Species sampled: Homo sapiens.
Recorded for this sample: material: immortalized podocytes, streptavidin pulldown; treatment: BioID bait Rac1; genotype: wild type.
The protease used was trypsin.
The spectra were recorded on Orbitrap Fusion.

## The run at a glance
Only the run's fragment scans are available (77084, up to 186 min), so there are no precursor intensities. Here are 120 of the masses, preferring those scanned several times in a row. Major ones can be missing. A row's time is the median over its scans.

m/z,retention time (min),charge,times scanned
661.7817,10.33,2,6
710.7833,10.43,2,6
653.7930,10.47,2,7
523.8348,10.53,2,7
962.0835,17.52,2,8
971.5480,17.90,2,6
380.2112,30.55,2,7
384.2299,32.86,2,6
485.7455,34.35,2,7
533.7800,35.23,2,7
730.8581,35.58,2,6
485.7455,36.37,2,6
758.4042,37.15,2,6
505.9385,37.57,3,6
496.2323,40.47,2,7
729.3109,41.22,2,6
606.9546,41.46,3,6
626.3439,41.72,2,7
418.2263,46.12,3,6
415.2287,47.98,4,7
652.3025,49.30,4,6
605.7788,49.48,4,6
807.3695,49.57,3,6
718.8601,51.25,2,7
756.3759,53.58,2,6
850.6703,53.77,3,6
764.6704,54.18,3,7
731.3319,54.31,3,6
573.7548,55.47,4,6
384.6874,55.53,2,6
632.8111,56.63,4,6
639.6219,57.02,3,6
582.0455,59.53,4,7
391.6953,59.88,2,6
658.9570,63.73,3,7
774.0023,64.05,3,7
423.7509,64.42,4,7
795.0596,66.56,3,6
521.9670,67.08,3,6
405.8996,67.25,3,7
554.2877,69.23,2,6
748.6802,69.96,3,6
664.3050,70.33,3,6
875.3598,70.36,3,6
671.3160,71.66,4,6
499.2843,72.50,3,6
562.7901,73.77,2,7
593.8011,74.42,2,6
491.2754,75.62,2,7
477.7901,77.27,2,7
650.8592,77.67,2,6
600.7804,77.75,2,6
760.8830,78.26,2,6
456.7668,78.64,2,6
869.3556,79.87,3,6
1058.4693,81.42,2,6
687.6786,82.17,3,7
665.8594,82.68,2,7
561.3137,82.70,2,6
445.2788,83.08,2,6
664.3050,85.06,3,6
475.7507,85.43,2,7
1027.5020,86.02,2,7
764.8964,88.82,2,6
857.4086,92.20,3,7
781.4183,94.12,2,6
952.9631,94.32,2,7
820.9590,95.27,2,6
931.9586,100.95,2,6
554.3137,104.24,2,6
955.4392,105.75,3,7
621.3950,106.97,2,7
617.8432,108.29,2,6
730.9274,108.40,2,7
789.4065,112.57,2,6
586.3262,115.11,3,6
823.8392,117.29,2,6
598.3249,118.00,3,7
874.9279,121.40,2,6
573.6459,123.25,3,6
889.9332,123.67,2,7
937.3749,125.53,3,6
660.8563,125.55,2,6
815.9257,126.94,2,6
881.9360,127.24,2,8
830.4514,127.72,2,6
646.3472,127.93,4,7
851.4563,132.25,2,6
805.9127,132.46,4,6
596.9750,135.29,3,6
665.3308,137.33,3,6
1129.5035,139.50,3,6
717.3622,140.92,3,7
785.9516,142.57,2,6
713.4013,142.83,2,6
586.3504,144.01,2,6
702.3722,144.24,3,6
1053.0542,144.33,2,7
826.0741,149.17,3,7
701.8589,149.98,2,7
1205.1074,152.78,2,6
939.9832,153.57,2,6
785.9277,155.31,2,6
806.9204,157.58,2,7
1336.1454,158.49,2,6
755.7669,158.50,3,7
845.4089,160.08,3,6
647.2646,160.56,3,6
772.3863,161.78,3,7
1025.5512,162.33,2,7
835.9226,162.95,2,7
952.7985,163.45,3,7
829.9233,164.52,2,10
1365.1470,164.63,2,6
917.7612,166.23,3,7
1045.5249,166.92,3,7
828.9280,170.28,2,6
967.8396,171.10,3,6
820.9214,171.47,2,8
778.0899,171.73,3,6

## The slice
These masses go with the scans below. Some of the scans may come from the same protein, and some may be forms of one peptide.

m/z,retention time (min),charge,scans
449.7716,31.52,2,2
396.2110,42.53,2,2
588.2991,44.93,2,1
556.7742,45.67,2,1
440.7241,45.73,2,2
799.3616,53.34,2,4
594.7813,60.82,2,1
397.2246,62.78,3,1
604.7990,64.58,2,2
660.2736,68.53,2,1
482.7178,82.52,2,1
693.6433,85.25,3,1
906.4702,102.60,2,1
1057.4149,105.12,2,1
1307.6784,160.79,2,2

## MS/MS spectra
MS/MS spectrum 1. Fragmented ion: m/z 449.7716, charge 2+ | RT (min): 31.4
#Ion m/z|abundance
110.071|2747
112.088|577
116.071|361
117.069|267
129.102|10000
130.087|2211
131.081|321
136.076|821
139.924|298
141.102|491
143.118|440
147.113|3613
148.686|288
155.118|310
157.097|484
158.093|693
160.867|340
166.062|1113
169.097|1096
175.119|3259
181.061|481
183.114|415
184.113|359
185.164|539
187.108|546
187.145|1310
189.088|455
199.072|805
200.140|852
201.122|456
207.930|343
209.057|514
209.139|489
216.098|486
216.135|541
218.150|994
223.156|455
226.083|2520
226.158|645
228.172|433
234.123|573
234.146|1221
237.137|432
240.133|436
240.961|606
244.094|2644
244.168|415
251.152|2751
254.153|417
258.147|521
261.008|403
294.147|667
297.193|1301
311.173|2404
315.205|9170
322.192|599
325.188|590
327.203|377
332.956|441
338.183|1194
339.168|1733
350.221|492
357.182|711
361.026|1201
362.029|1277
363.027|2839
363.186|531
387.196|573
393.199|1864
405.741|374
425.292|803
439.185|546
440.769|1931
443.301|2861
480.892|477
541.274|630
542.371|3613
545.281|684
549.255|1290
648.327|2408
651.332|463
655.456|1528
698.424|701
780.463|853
Matches:
  ENIVKPAK | 0.99
Protein: E3 ubiquitin-protein ligase RBBP6 (RBBP6, Q7Z6E9)
Interpreted peaks: y1-18 at 129.10; y1-17 at 130.09; y1 at 147.11; y2-18 at 200.14; y2-17 at 201.12; a2 at 216.10; y2 at 218.15; b2-18 at 226.08; b2 at 244.09; y3-18 at 297.19; y3 at 315.21; internal-NIV at 327.20; b3-18 at 339.17; b3 at 357.18; y4-18 at 425.29; precursor-18^2+ at 440.77; y4 at 443.30; y5 at 542.37; y6 at 655.46

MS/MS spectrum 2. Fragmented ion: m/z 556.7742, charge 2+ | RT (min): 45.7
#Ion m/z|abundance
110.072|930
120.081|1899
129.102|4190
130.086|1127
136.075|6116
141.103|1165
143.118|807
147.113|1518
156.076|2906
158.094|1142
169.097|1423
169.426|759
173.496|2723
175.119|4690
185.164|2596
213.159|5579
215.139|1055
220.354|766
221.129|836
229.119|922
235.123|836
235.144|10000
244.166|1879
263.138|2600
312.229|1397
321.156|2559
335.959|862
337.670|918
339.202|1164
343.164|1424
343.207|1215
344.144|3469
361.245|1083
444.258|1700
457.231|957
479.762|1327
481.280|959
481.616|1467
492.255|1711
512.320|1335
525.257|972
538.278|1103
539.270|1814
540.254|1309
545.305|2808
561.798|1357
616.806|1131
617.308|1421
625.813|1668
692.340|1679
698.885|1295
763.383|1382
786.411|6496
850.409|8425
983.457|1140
Matches:
  YVSAM(ox)TTPAR | 0.99
Protein: Pro-neuregulin-1, membrane-bound isoform (NRG1, Q02297)
Interpreted peaks: imm(Y) at 136.08; y1-17 at 158.09; y1 at 175.12; a2 at 235.14; b2 at 263.14; y6-18^2+ at 337.67; y3 at 343.21; y4 at 444.26; y5 at 545.31; y6 at 692.34; y7 at 763.38; y8-64 at 786.41; y8 at 850.41

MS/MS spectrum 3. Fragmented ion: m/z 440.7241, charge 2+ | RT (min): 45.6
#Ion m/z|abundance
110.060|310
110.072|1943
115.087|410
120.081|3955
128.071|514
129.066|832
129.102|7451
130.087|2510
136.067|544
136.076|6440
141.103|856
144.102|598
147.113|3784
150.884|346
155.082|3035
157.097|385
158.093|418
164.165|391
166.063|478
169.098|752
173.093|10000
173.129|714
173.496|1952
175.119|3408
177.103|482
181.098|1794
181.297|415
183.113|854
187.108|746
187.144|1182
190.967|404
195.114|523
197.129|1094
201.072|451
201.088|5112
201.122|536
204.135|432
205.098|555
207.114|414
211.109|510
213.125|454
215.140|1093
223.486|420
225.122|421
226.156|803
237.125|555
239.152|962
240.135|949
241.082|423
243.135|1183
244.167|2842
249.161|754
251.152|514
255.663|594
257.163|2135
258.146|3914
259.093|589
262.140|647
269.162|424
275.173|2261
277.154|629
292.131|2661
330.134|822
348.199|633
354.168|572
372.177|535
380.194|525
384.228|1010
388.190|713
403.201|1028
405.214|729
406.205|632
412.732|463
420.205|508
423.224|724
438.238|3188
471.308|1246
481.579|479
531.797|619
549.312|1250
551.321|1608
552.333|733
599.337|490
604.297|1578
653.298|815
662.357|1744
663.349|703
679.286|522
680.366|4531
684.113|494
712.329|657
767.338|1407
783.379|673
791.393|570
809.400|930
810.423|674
Matches:
  AEELYQK | 0.99
Protein: Pro-neuregulin-1, membrane-bound isoform (NRG1, Q02297) (or a close relative)
Interpreted peaks: y1-18 at 129.10; y1-17 at 130.09; imm(Y) at 136.08; y1 at 147.11; a2 at 173.09; b2 at 201.09; y2-18 at 257.16; y2-17 at 258.15; y2 at 275.17; b3 at 330.13; internal-EEL-18 at 354.17; internal-EEL at 372.18; internal-LYQ at 405.21; y3 at 438.24; y4 at 551.32; y5-18 at 662.36; y5 at 680.37; y6-18 at 791.39; y6 at 809.40

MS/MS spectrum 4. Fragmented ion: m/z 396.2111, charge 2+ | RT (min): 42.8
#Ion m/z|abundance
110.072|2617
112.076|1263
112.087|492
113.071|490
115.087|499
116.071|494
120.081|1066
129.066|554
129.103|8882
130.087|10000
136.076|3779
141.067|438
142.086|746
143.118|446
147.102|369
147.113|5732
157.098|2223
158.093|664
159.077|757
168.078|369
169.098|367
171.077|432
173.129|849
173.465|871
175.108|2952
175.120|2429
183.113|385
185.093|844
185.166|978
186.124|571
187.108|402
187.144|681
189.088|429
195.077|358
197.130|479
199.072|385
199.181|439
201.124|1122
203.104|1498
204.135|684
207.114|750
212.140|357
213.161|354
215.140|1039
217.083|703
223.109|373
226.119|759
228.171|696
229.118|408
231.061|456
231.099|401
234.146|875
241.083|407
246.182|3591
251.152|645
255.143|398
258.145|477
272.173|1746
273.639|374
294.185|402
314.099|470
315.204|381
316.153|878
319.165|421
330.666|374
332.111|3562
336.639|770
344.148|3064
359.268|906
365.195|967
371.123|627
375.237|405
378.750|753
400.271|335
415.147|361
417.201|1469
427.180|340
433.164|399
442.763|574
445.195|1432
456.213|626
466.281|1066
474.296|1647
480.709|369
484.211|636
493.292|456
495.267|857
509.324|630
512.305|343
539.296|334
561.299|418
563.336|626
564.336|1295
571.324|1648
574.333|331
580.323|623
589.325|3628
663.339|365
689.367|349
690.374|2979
Matches:
  TTDDIVK | 0.99
Protein: Rab-like protein 6 (RABL6, Q3YEC7)
Interpreted peaks: y1-18 at 129.10; y1-17 at 130.09; y1 at 147.11; a2 at 175.11; b2-18 at 185.09; b2 at 203.10; y2-18 at 228.17; y2 at 246.18; internal-TDD-18 at 314.10; internal-TDD at 332.11; internal-DDI at 344.15; y3 at 359.27; b4-18 at 415.15; b4 at 433.16; internal-TDDI at 445.20; y4 at 474.30; y5 at 589.33; y6 at 690.37

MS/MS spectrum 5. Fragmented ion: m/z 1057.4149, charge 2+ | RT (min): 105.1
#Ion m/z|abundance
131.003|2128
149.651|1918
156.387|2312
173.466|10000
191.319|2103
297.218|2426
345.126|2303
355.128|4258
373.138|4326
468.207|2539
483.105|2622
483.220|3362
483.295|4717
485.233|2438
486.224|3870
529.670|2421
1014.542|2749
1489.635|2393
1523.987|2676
Matches:
  EDQLLC(cm)TDC(cm)YSNEYSSK | 0.60
Protein: Four and a half LIM domains protein 2 (FHL2, Q14192), if the peptide is right
Interpreted peaks: b3-18 at 355.13; b3 at 373.14; b4-18 at 468.21; b4 at 486.22

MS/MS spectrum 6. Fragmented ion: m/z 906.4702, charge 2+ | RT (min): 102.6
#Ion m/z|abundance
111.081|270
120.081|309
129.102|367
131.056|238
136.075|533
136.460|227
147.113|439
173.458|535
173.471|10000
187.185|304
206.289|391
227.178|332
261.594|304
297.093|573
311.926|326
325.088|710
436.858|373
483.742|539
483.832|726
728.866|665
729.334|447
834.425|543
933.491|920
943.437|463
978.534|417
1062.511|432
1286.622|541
Matches:
  LIEGLSHEVIVSAAC(cm)GR | 0.90
Protein: Protein RCC2 (RCC2, Q9P258)
Interpreted peaks: b2 at 227.18; y14^2+ at 728.87; y8 at 834.43; y9 at 933.49; b9 at 978.53; y10 at 1062.51; y12 at 1286.62

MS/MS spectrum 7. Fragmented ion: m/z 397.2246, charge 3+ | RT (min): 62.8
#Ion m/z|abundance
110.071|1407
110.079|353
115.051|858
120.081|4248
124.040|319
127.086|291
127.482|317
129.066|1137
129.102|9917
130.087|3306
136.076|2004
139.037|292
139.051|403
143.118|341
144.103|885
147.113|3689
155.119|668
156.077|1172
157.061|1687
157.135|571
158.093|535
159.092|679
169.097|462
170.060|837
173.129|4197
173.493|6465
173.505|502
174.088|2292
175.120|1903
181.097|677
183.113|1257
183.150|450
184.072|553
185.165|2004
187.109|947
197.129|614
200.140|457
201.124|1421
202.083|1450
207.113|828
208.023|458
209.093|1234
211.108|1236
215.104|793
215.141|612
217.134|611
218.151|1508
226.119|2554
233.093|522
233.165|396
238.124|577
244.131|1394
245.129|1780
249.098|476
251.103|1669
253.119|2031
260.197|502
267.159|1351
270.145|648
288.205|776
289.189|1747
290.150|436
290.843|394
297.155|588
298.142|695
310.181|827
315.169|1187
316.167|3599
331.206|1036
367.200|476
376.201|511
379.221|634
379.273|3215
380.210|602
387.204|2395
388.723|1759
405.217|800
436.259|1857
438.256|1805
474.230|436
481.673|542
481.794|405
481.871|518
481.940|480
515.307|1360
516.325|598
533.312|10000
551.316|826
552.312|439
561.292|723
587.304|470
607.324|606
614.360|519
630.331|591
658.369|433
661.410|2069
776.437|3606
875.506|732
Matches:
  NSLVDKPFAAK | 0.99
Protein: Four and a half LIM domains protein 2 (FHL2, Q14192)
Interpreted peaks: imm(F) at 120.08; y1-18 at 129.10; y1-17 at 130.09; y1 at 147.11; a2 at 174.09; b2-18 at 184.07; y2-18 at 200.14; y2-17 at 201.12; b2 at 202.08; y2 at 218.15; y5^2+ at 267.16; y3 at 289.19; internal-FAA at 290.15; b3-18 at 297.16; b3-17 at 298.14; b3 at 315.17; internal-PFA at 316.17; y6^2+ at 331.21; y7-17^2+ at 380.21; internal-PFAA at 387.20; y7^2+ at 388.72; y4 at 436.26; y8^2+ at 438.26; y5 at 533.31; y6 at 661.41; y7 at 776.44; y8 at 875.51

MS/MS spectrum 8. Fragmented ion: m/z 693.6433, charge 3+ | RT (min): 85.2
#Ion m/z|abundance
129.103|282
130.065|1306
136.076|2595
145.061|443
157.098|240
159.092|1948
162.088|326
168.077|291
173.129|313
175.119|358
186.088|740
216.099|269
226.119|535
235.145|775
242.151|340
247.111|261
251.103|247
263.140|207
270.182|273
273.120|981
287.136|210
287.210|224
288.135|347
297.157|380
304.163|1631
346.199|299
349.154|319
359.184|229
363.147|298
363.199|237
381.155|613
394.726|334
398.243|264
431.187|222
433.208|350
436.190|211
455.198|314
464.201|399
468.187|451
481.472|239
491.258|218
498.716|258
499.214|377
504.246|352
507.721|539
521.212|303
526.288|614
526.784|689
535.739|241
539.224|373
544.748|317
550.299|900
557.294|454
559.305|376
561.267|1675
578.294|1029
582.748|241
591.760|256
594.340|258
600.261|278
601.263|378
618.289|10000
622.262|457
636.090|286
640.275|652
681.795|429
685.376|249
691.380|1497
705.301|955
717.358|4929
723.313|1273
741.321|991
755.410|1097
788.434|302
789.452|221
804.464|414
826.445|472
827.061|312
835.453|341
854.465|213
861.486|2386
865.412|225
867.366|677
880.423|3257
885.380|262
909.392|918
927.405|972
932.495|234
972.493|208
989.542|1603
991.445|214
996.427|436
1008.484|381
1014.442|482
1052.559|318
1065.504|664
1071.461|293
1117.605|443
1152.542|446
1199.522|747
Matches:
  QC(cm)GKAFSFSSSFRM(ox)HER | 0.80
Protein: Zinc finger protein 709 (ZNF709, Q8N972), if the peptide is right
Interpreted peaks: y1 at 175.12; y2-17 at 287.14; y2 at 304.16; b8-18^2+ at 455.20; b8^2+ at 464.20; b9-18^2+ at 498.72; b9-17^2+ at 499.21; b9^2+ at 507.72; b8-18 at 909.39; b8 at 927.41; b9-18 at 996.43; b9 at 1014.44; y8 at 1065.50; y9 at 1152.54

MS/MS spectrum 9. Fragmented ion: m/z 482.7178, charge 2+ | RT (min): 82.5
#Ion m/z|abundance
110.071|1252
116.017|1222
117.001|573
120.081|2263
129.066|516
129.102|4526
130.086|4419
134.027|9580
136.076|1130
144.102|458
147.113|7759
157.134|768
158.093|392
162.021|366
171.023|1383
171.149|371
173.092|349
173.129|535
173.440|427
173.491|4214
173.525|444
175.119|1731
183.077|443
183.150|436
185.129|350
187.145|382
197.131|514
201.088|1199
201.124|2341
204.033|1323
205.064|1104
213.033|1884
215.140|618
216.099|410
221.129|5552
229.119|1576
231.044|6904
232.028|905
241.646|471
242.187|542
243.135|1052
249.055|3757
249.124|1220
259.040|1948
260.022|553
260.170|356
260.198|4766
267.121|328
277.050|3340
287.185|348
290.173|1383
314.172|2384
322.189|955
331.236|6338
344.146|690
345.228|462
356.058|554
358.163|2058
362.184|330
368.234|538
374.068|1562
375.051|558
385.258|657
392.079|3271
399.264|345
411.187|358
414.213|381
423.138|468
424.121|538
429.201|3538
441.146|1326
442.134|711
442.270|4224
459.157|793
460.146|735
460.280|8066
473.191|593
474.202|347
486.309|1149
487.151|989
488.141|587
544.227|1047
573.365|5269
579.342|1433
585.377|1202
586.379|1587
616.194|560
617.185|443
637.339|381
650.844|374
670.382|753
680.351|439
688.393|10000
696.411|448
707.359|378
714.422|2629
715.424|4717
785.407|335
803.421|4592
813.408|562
Matches:
  C(cm)DDLEALK | 0.99
Protein: Integrin beta-1 (ITGB1, P05556)
Interpreted peaks: y1-18 at 129.10; y1-17 at 130.09; a1 at 134.03; y1 at 147.11; internal-AL-28 at 157.13; internal-EA-28 at 173.09; internal-EA-18 at 183.08; internal-AL at 185.13; internal-EA at 201.09; internal-DL-28 at 201.12; internal-LE-28 at 215.14; internal-DL at 229.12; y2-18 at 242.19; internal-LE at 243.14; a2 at 249.06; b2-18 at 259.04; y2 at 260.20; b2 at 277.05; y5^2+ at 287.19; internal-LEA at 314.17; y3 at 331.24; internal-DDL at 344.15; internal-DLE at 358.16; b3-18 at 374.07; b3 at 392.08; internal-DLEA at 429.20; y4-18 at 442.27; y4 at 460.28; internal-DDLE at 473.19; b4-18 at 487.15; y5 at 573.37; b5-18 at 616.19; y6-18 at 670.38; y6 at 688.39; y7-18 at 785.41; y7 at 803.42
Looks chimeric with: TFEVTPIR (2+, m/z 481.77): y1 at 175.12; b2 at 249.12; y3 at 385.26; y4 at 486.31; y5 at 585.38; y6 at 714.42

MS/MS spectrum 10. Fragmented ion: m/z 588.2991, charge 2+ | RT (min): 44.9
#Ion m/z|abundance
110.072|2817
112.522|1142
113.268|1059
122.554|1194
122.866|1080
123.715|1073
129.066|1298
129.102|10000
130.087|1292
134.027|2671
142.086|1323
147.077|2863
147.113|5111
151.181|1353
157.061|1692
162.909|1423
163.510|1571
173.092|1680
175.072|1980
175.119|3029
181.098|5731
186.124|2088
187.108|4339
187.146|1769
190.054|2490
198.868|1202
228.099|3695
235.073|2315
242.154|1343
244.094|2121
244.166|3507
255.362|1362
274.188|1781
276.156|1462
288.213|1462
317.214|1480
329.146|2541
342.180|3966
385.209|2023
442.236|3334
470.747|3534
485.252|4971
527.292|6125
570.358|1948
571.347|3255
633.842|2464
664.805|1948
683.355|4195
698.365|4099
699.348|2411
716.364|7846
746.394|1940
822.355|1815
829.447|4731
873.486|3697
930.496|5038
Matches:
  SSATIQNETPK | 0.95
Protein: Protein FAM76B (FAM76B, Q5HYJ3)
Interpreted peaks: y1-18 at 129.10; y1-17 at 130.09; a2 at 147.08; y1 at 147.11; b2-18 at 157.06; b2 at 175.07; b3-18 at 228.10; y2 at 244.17; b4-18 at 329.15; b5-18 at 442.24; y6 at 716.36; y7 at 829.45; y8 at 930.50

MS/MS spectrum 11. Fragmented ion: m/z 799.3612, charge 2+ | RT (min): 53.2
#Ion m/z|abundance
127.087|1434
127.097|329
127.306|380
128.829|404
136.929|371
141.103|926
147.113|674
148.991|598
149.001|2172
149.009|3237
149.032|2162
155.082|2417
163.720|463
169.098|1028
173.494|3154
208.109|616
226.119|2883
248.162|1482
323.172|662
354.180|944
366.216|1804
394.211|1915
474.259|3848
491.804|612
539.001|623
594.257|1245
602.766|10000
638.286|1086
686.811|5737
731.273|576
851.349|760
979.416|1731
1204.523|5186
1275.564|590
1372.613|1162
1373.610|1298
Matches:
  GPAPAPQQC(cm)SEPETK | 0.99
Protein: Rab-like protein 6 (RABL6, Q3YEC7)
Interpreted peaks: a2 at 127.09; internal-PA-28 at 141.10; y1 at 147.11; b2 at 155.08; internal-PA at 169.10; b3-18 at 208.11; b3 at 226.12; y2 at 248.16; b4 at 323.17; internal-PQQ at 354.18; a5 at 366.22; b5 at 394.21; y4 at 474.26; y10-17^2+ at 594.26; y10^2+ at 602.77; y11^2+ at 638.29; y12^2+ at 686.81; internal-PQQC(cm)SE at 731.27; y7 at 851.35; y8 at 979.42; y10 at 1204.52; y11 at 1275.56; y12 at 1372.61; y12 M+1 at 1373.61

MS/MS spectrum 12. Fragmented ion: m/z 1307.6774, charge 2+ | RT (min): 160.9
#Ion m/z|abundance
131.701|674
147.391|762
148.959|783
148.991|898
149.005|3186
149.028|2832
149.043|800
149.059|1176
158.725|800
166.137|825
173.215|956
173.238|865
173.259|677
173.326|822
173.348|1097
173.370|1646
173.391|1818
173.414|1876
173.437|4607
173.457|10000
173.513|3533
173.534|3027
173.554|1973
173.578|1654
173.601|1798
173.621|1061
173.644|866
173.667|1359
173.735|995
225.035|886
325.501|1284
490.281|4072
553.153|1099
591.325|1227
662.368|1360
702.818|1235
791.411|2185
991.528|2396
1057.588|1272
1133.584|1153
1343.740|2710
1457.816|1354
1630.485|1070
Matches:
  VGEDTPFLGIQNPLAASLEATPAFR | 0.90
Protein: Pro-neuregulin-1, membrane-bound isoform (NRG1, Q02297)
Interpreted peaks: y4 at 490.28; y5 at 591.33; y6 at 662.37; y7 at 791.41; y9 at 991.53; y13 at 1343.74

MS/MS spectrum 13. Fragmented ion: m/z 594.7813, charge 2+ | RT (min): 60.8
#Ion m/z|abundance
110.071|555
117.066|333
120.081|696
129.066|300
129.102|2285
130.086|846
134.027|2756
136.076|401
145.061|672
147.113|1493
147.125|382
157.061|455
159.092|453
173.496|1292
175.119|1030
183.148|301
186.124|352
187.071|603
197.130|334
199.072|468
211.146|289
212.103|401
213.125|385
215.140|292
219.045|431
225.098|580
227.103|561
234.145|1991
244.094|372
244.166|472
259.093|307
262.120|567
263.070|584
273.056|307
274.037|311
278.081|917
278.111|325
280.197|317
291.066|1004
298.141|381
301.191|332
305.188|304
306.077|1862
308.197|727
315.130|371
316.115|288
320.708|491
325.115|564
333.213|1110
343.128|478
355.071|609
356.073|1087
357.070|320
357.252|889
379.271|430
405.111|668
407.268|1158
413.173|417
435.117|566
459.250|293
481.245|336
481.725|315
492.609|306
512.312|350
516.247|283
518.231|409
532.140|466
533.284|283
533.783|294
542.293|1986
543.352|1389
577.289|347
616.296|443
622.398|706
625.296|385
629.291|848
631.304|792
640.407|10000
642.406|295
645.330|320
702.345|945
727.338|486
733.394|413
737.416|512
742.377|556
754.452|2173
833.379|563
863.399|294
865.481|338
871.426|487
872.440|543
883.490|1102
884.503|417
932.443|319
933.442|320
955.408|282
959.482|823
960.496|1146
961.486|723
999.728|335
Matches:
  SGC(cm)ENPPIVSK | 0.99
Protein: TOX high mobility group box family member 4 (TOX4, O94842)
Interpreted peaks: a2 at 117.07; y1-18 at 129.10; y1-17 at 130.09; b2 at 145.06; y1 at 147.11; y2 at 234.15; a3 at 278.08; b3 at 306.08; internal-PPI at 308.20; y6^2+ at 320.71; y3 at 333.21; internal-C(cm)EN at 405.11; internal-PPIV at 407.27; b4 at 435.12; b5-17 at 532.14; y5 at 543.35; y6-18 at 622.40; y6 at 640.41; y7-17 at 737.42; y7 at 754.45; y8-18 at 865.48; y8 at 883.49; b9 at 955.41

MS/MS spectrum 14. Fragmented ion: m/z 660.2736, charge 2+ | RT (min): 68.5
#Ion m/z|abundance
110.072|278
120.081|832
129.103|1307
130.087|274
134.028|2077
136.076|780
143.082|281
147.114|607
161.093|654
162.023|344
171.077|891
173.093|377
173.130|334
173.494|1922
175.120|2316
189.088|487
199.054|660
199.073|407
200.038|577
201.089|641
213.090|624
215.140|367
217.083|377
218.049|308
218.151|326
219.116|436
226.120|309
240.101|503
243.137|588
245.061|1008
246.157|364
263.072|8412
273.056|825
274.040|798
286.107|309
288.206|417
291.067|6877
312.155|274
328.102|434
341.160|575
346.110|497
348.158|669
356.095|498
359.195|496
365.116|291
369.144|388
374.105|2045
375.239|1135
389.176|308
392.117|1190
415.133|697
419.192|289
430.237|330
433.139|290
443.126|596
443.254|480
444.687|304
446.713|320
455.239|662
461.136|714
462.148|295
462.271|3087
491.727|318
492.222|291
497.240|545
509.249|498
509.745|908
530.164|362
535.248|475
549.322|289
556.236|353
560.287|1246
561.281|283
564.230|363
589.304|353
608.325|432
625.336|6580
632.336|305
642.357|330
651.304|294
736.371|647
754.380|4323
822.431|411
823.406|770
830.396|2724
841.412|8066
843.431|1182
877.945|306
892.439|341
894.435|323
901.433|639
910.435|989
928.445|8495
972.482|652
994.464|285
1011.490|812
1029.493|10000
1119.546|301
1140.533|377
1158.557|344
Matches:
  C(cm)ETSSEYSSLR | 0.99
Protein: Pro-neuregulin-1, membrane-bound isoform (NRG1, Q02297)
Interpreted peaks: a1 at 134.03; imm(Y) at 136.08; internal-TS-28 at 161.09; internal-TS-18 at 171.08; y1 at 175.12; internal-TS at 189.09; internal-SE-18 at 199.07; internal-SE at 217.08; a2 at 263.07; b2-18 at 273.06; y2 at 288.21; b2 at 291.07; b3-18 at 374.11; y3 at 375.24; b3 at 392.12; b4-18 at 461.14; y4 at 462.27; y5 at 625.34; y6-18 at 736.37; y6 at 754.38; y7-18 at 823.41; y7 at 841.41; y8-18 at 910.44; y8 at 928.45; y9-18 at 1011.49; y9 at 1029.49; y10-18 at 1140.53

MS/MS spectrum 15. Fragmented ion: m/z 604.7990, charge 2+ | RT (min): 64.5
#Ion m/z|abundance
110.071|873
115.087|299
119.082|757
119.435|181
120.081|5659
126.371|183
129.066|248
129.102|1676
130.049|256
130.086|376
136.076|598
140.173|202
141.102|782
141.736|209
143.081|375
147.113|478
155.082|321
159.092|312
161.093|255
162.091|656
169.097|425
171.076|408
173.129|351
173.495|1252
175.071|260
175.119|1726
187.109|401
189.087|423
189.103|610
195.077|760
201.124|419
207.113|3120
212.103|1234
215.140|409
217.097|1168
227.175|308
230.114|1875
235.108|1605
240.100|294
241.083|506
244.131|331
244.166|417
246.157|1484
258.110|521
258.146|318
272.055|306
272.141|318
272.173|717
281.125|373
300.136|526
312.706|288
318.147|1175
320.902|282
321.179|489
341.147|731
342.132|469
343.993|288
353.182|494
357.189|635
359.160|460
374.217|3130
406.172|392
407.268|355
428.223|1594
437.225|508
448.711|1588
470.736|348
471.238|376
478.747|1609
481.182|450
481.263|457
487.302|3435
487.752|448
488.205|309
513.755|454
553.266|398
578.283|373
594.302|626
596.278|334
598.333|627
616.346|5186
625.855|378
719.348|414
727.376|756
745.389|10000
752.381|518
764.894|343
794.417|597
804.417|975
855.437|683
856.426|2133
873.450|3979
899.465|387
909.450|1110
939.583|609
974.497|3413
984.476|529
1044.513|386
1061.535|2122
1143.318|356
Matches:
  FSTQEEIQAR | 0.99
Protein: Pro-neuregulin-1, membrane-bound isoform (NRG1, Q02297)
Interpreted peaks: imm(F) at 120.08; internal-ST-28 at 161.09; internal-ST-18 at 171.08; y1 at 175.12; internal-ST at 189.09; a2 at 207.11; internal-TQ-18 at 212.10; b2-18 at 217.10; internal-TQ at 230.11; b2 at 235.11; internal-QE-18 at 240.10; y2 at 246.16; internal-QE at 258.11; b3-18 at 318.15; internal-TQE-18 at 341.15; y3-17 at 357.19; internal-TQE at 359.16; y3 at 374.22; y7-18^2+ at 428.22; y7^2+ at 437.23; y8-18^2+ at 478.75; y4 at 487.30; y8^2+ at 487.75; internal-TQEE at 488.21; y5-18 at 598.33; y5 at 616.35; y6-18 at 727.38; y6 at 745.39; y7-18 at 855.44; y7-17 at 856.43; y7 at 873.45; y8 at 974.50; y9-17 at 1044.51; y9 at 1061.54

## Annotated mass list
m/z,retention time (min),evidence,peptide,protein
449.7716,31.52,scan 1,ENIVKPAK,RBBP6
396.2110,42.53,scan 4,TTDDIVK,RABL6
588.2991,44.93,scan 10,SSATIQNETPK,FAM76B
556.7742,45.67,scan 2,YVSAM(ox)TTPAR,NRG1
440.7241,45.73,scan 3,AEELYQK,NRG1 (or a close relative)
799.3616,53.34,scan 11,GPAPAPQQC(cm)SEPETK,RABL6
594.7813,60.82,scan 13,SGC(cm)ENPPIVSK,TOX4
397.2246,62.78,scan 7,NSLVDKPFAAK,FHL2
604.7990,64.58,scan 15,FSTQEEIQAR,NRG1
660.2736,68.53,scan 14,C(cm)ETSSEYSSLR,NRG1
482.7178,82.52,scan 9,C(cm)DDLEALK,ITGB1
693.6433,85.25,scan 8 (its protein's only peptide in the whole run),QC(cm)GKAFSFSSSFRM(ox)HER (uncertain),"ZNF709, if the peptide is right (rests on one peptide)"
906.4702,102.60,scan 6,LIEGLSHEVIVSAAC(cm)GR,RCC2
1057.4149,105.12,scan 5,EDQLLC(cm)TDC(cm)YSNEYSSK (uncertain),"FHL2, if the peptide is right"
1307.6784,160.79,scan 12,VGEDTPFLGIQNPLAASLEATPAFR,NRG1

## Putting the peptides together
- Scans 2, 3, 12, 14 and 15: 5 peptides of Pro-neuregulin-1, membrane-bound isoform (NRG1, Q02297). These scans cover residues 57-67, 235-241, 424-433, 582-606 and 618-627 of its 640 residues. 1 of the peptides could also come from a close relative.
- Scans 4 and 11: 2 peptides of Rab-like protein 6 (RABL6, Q3YEC7). These scans cover residues 89-95 and 483-497 of its 729 residues.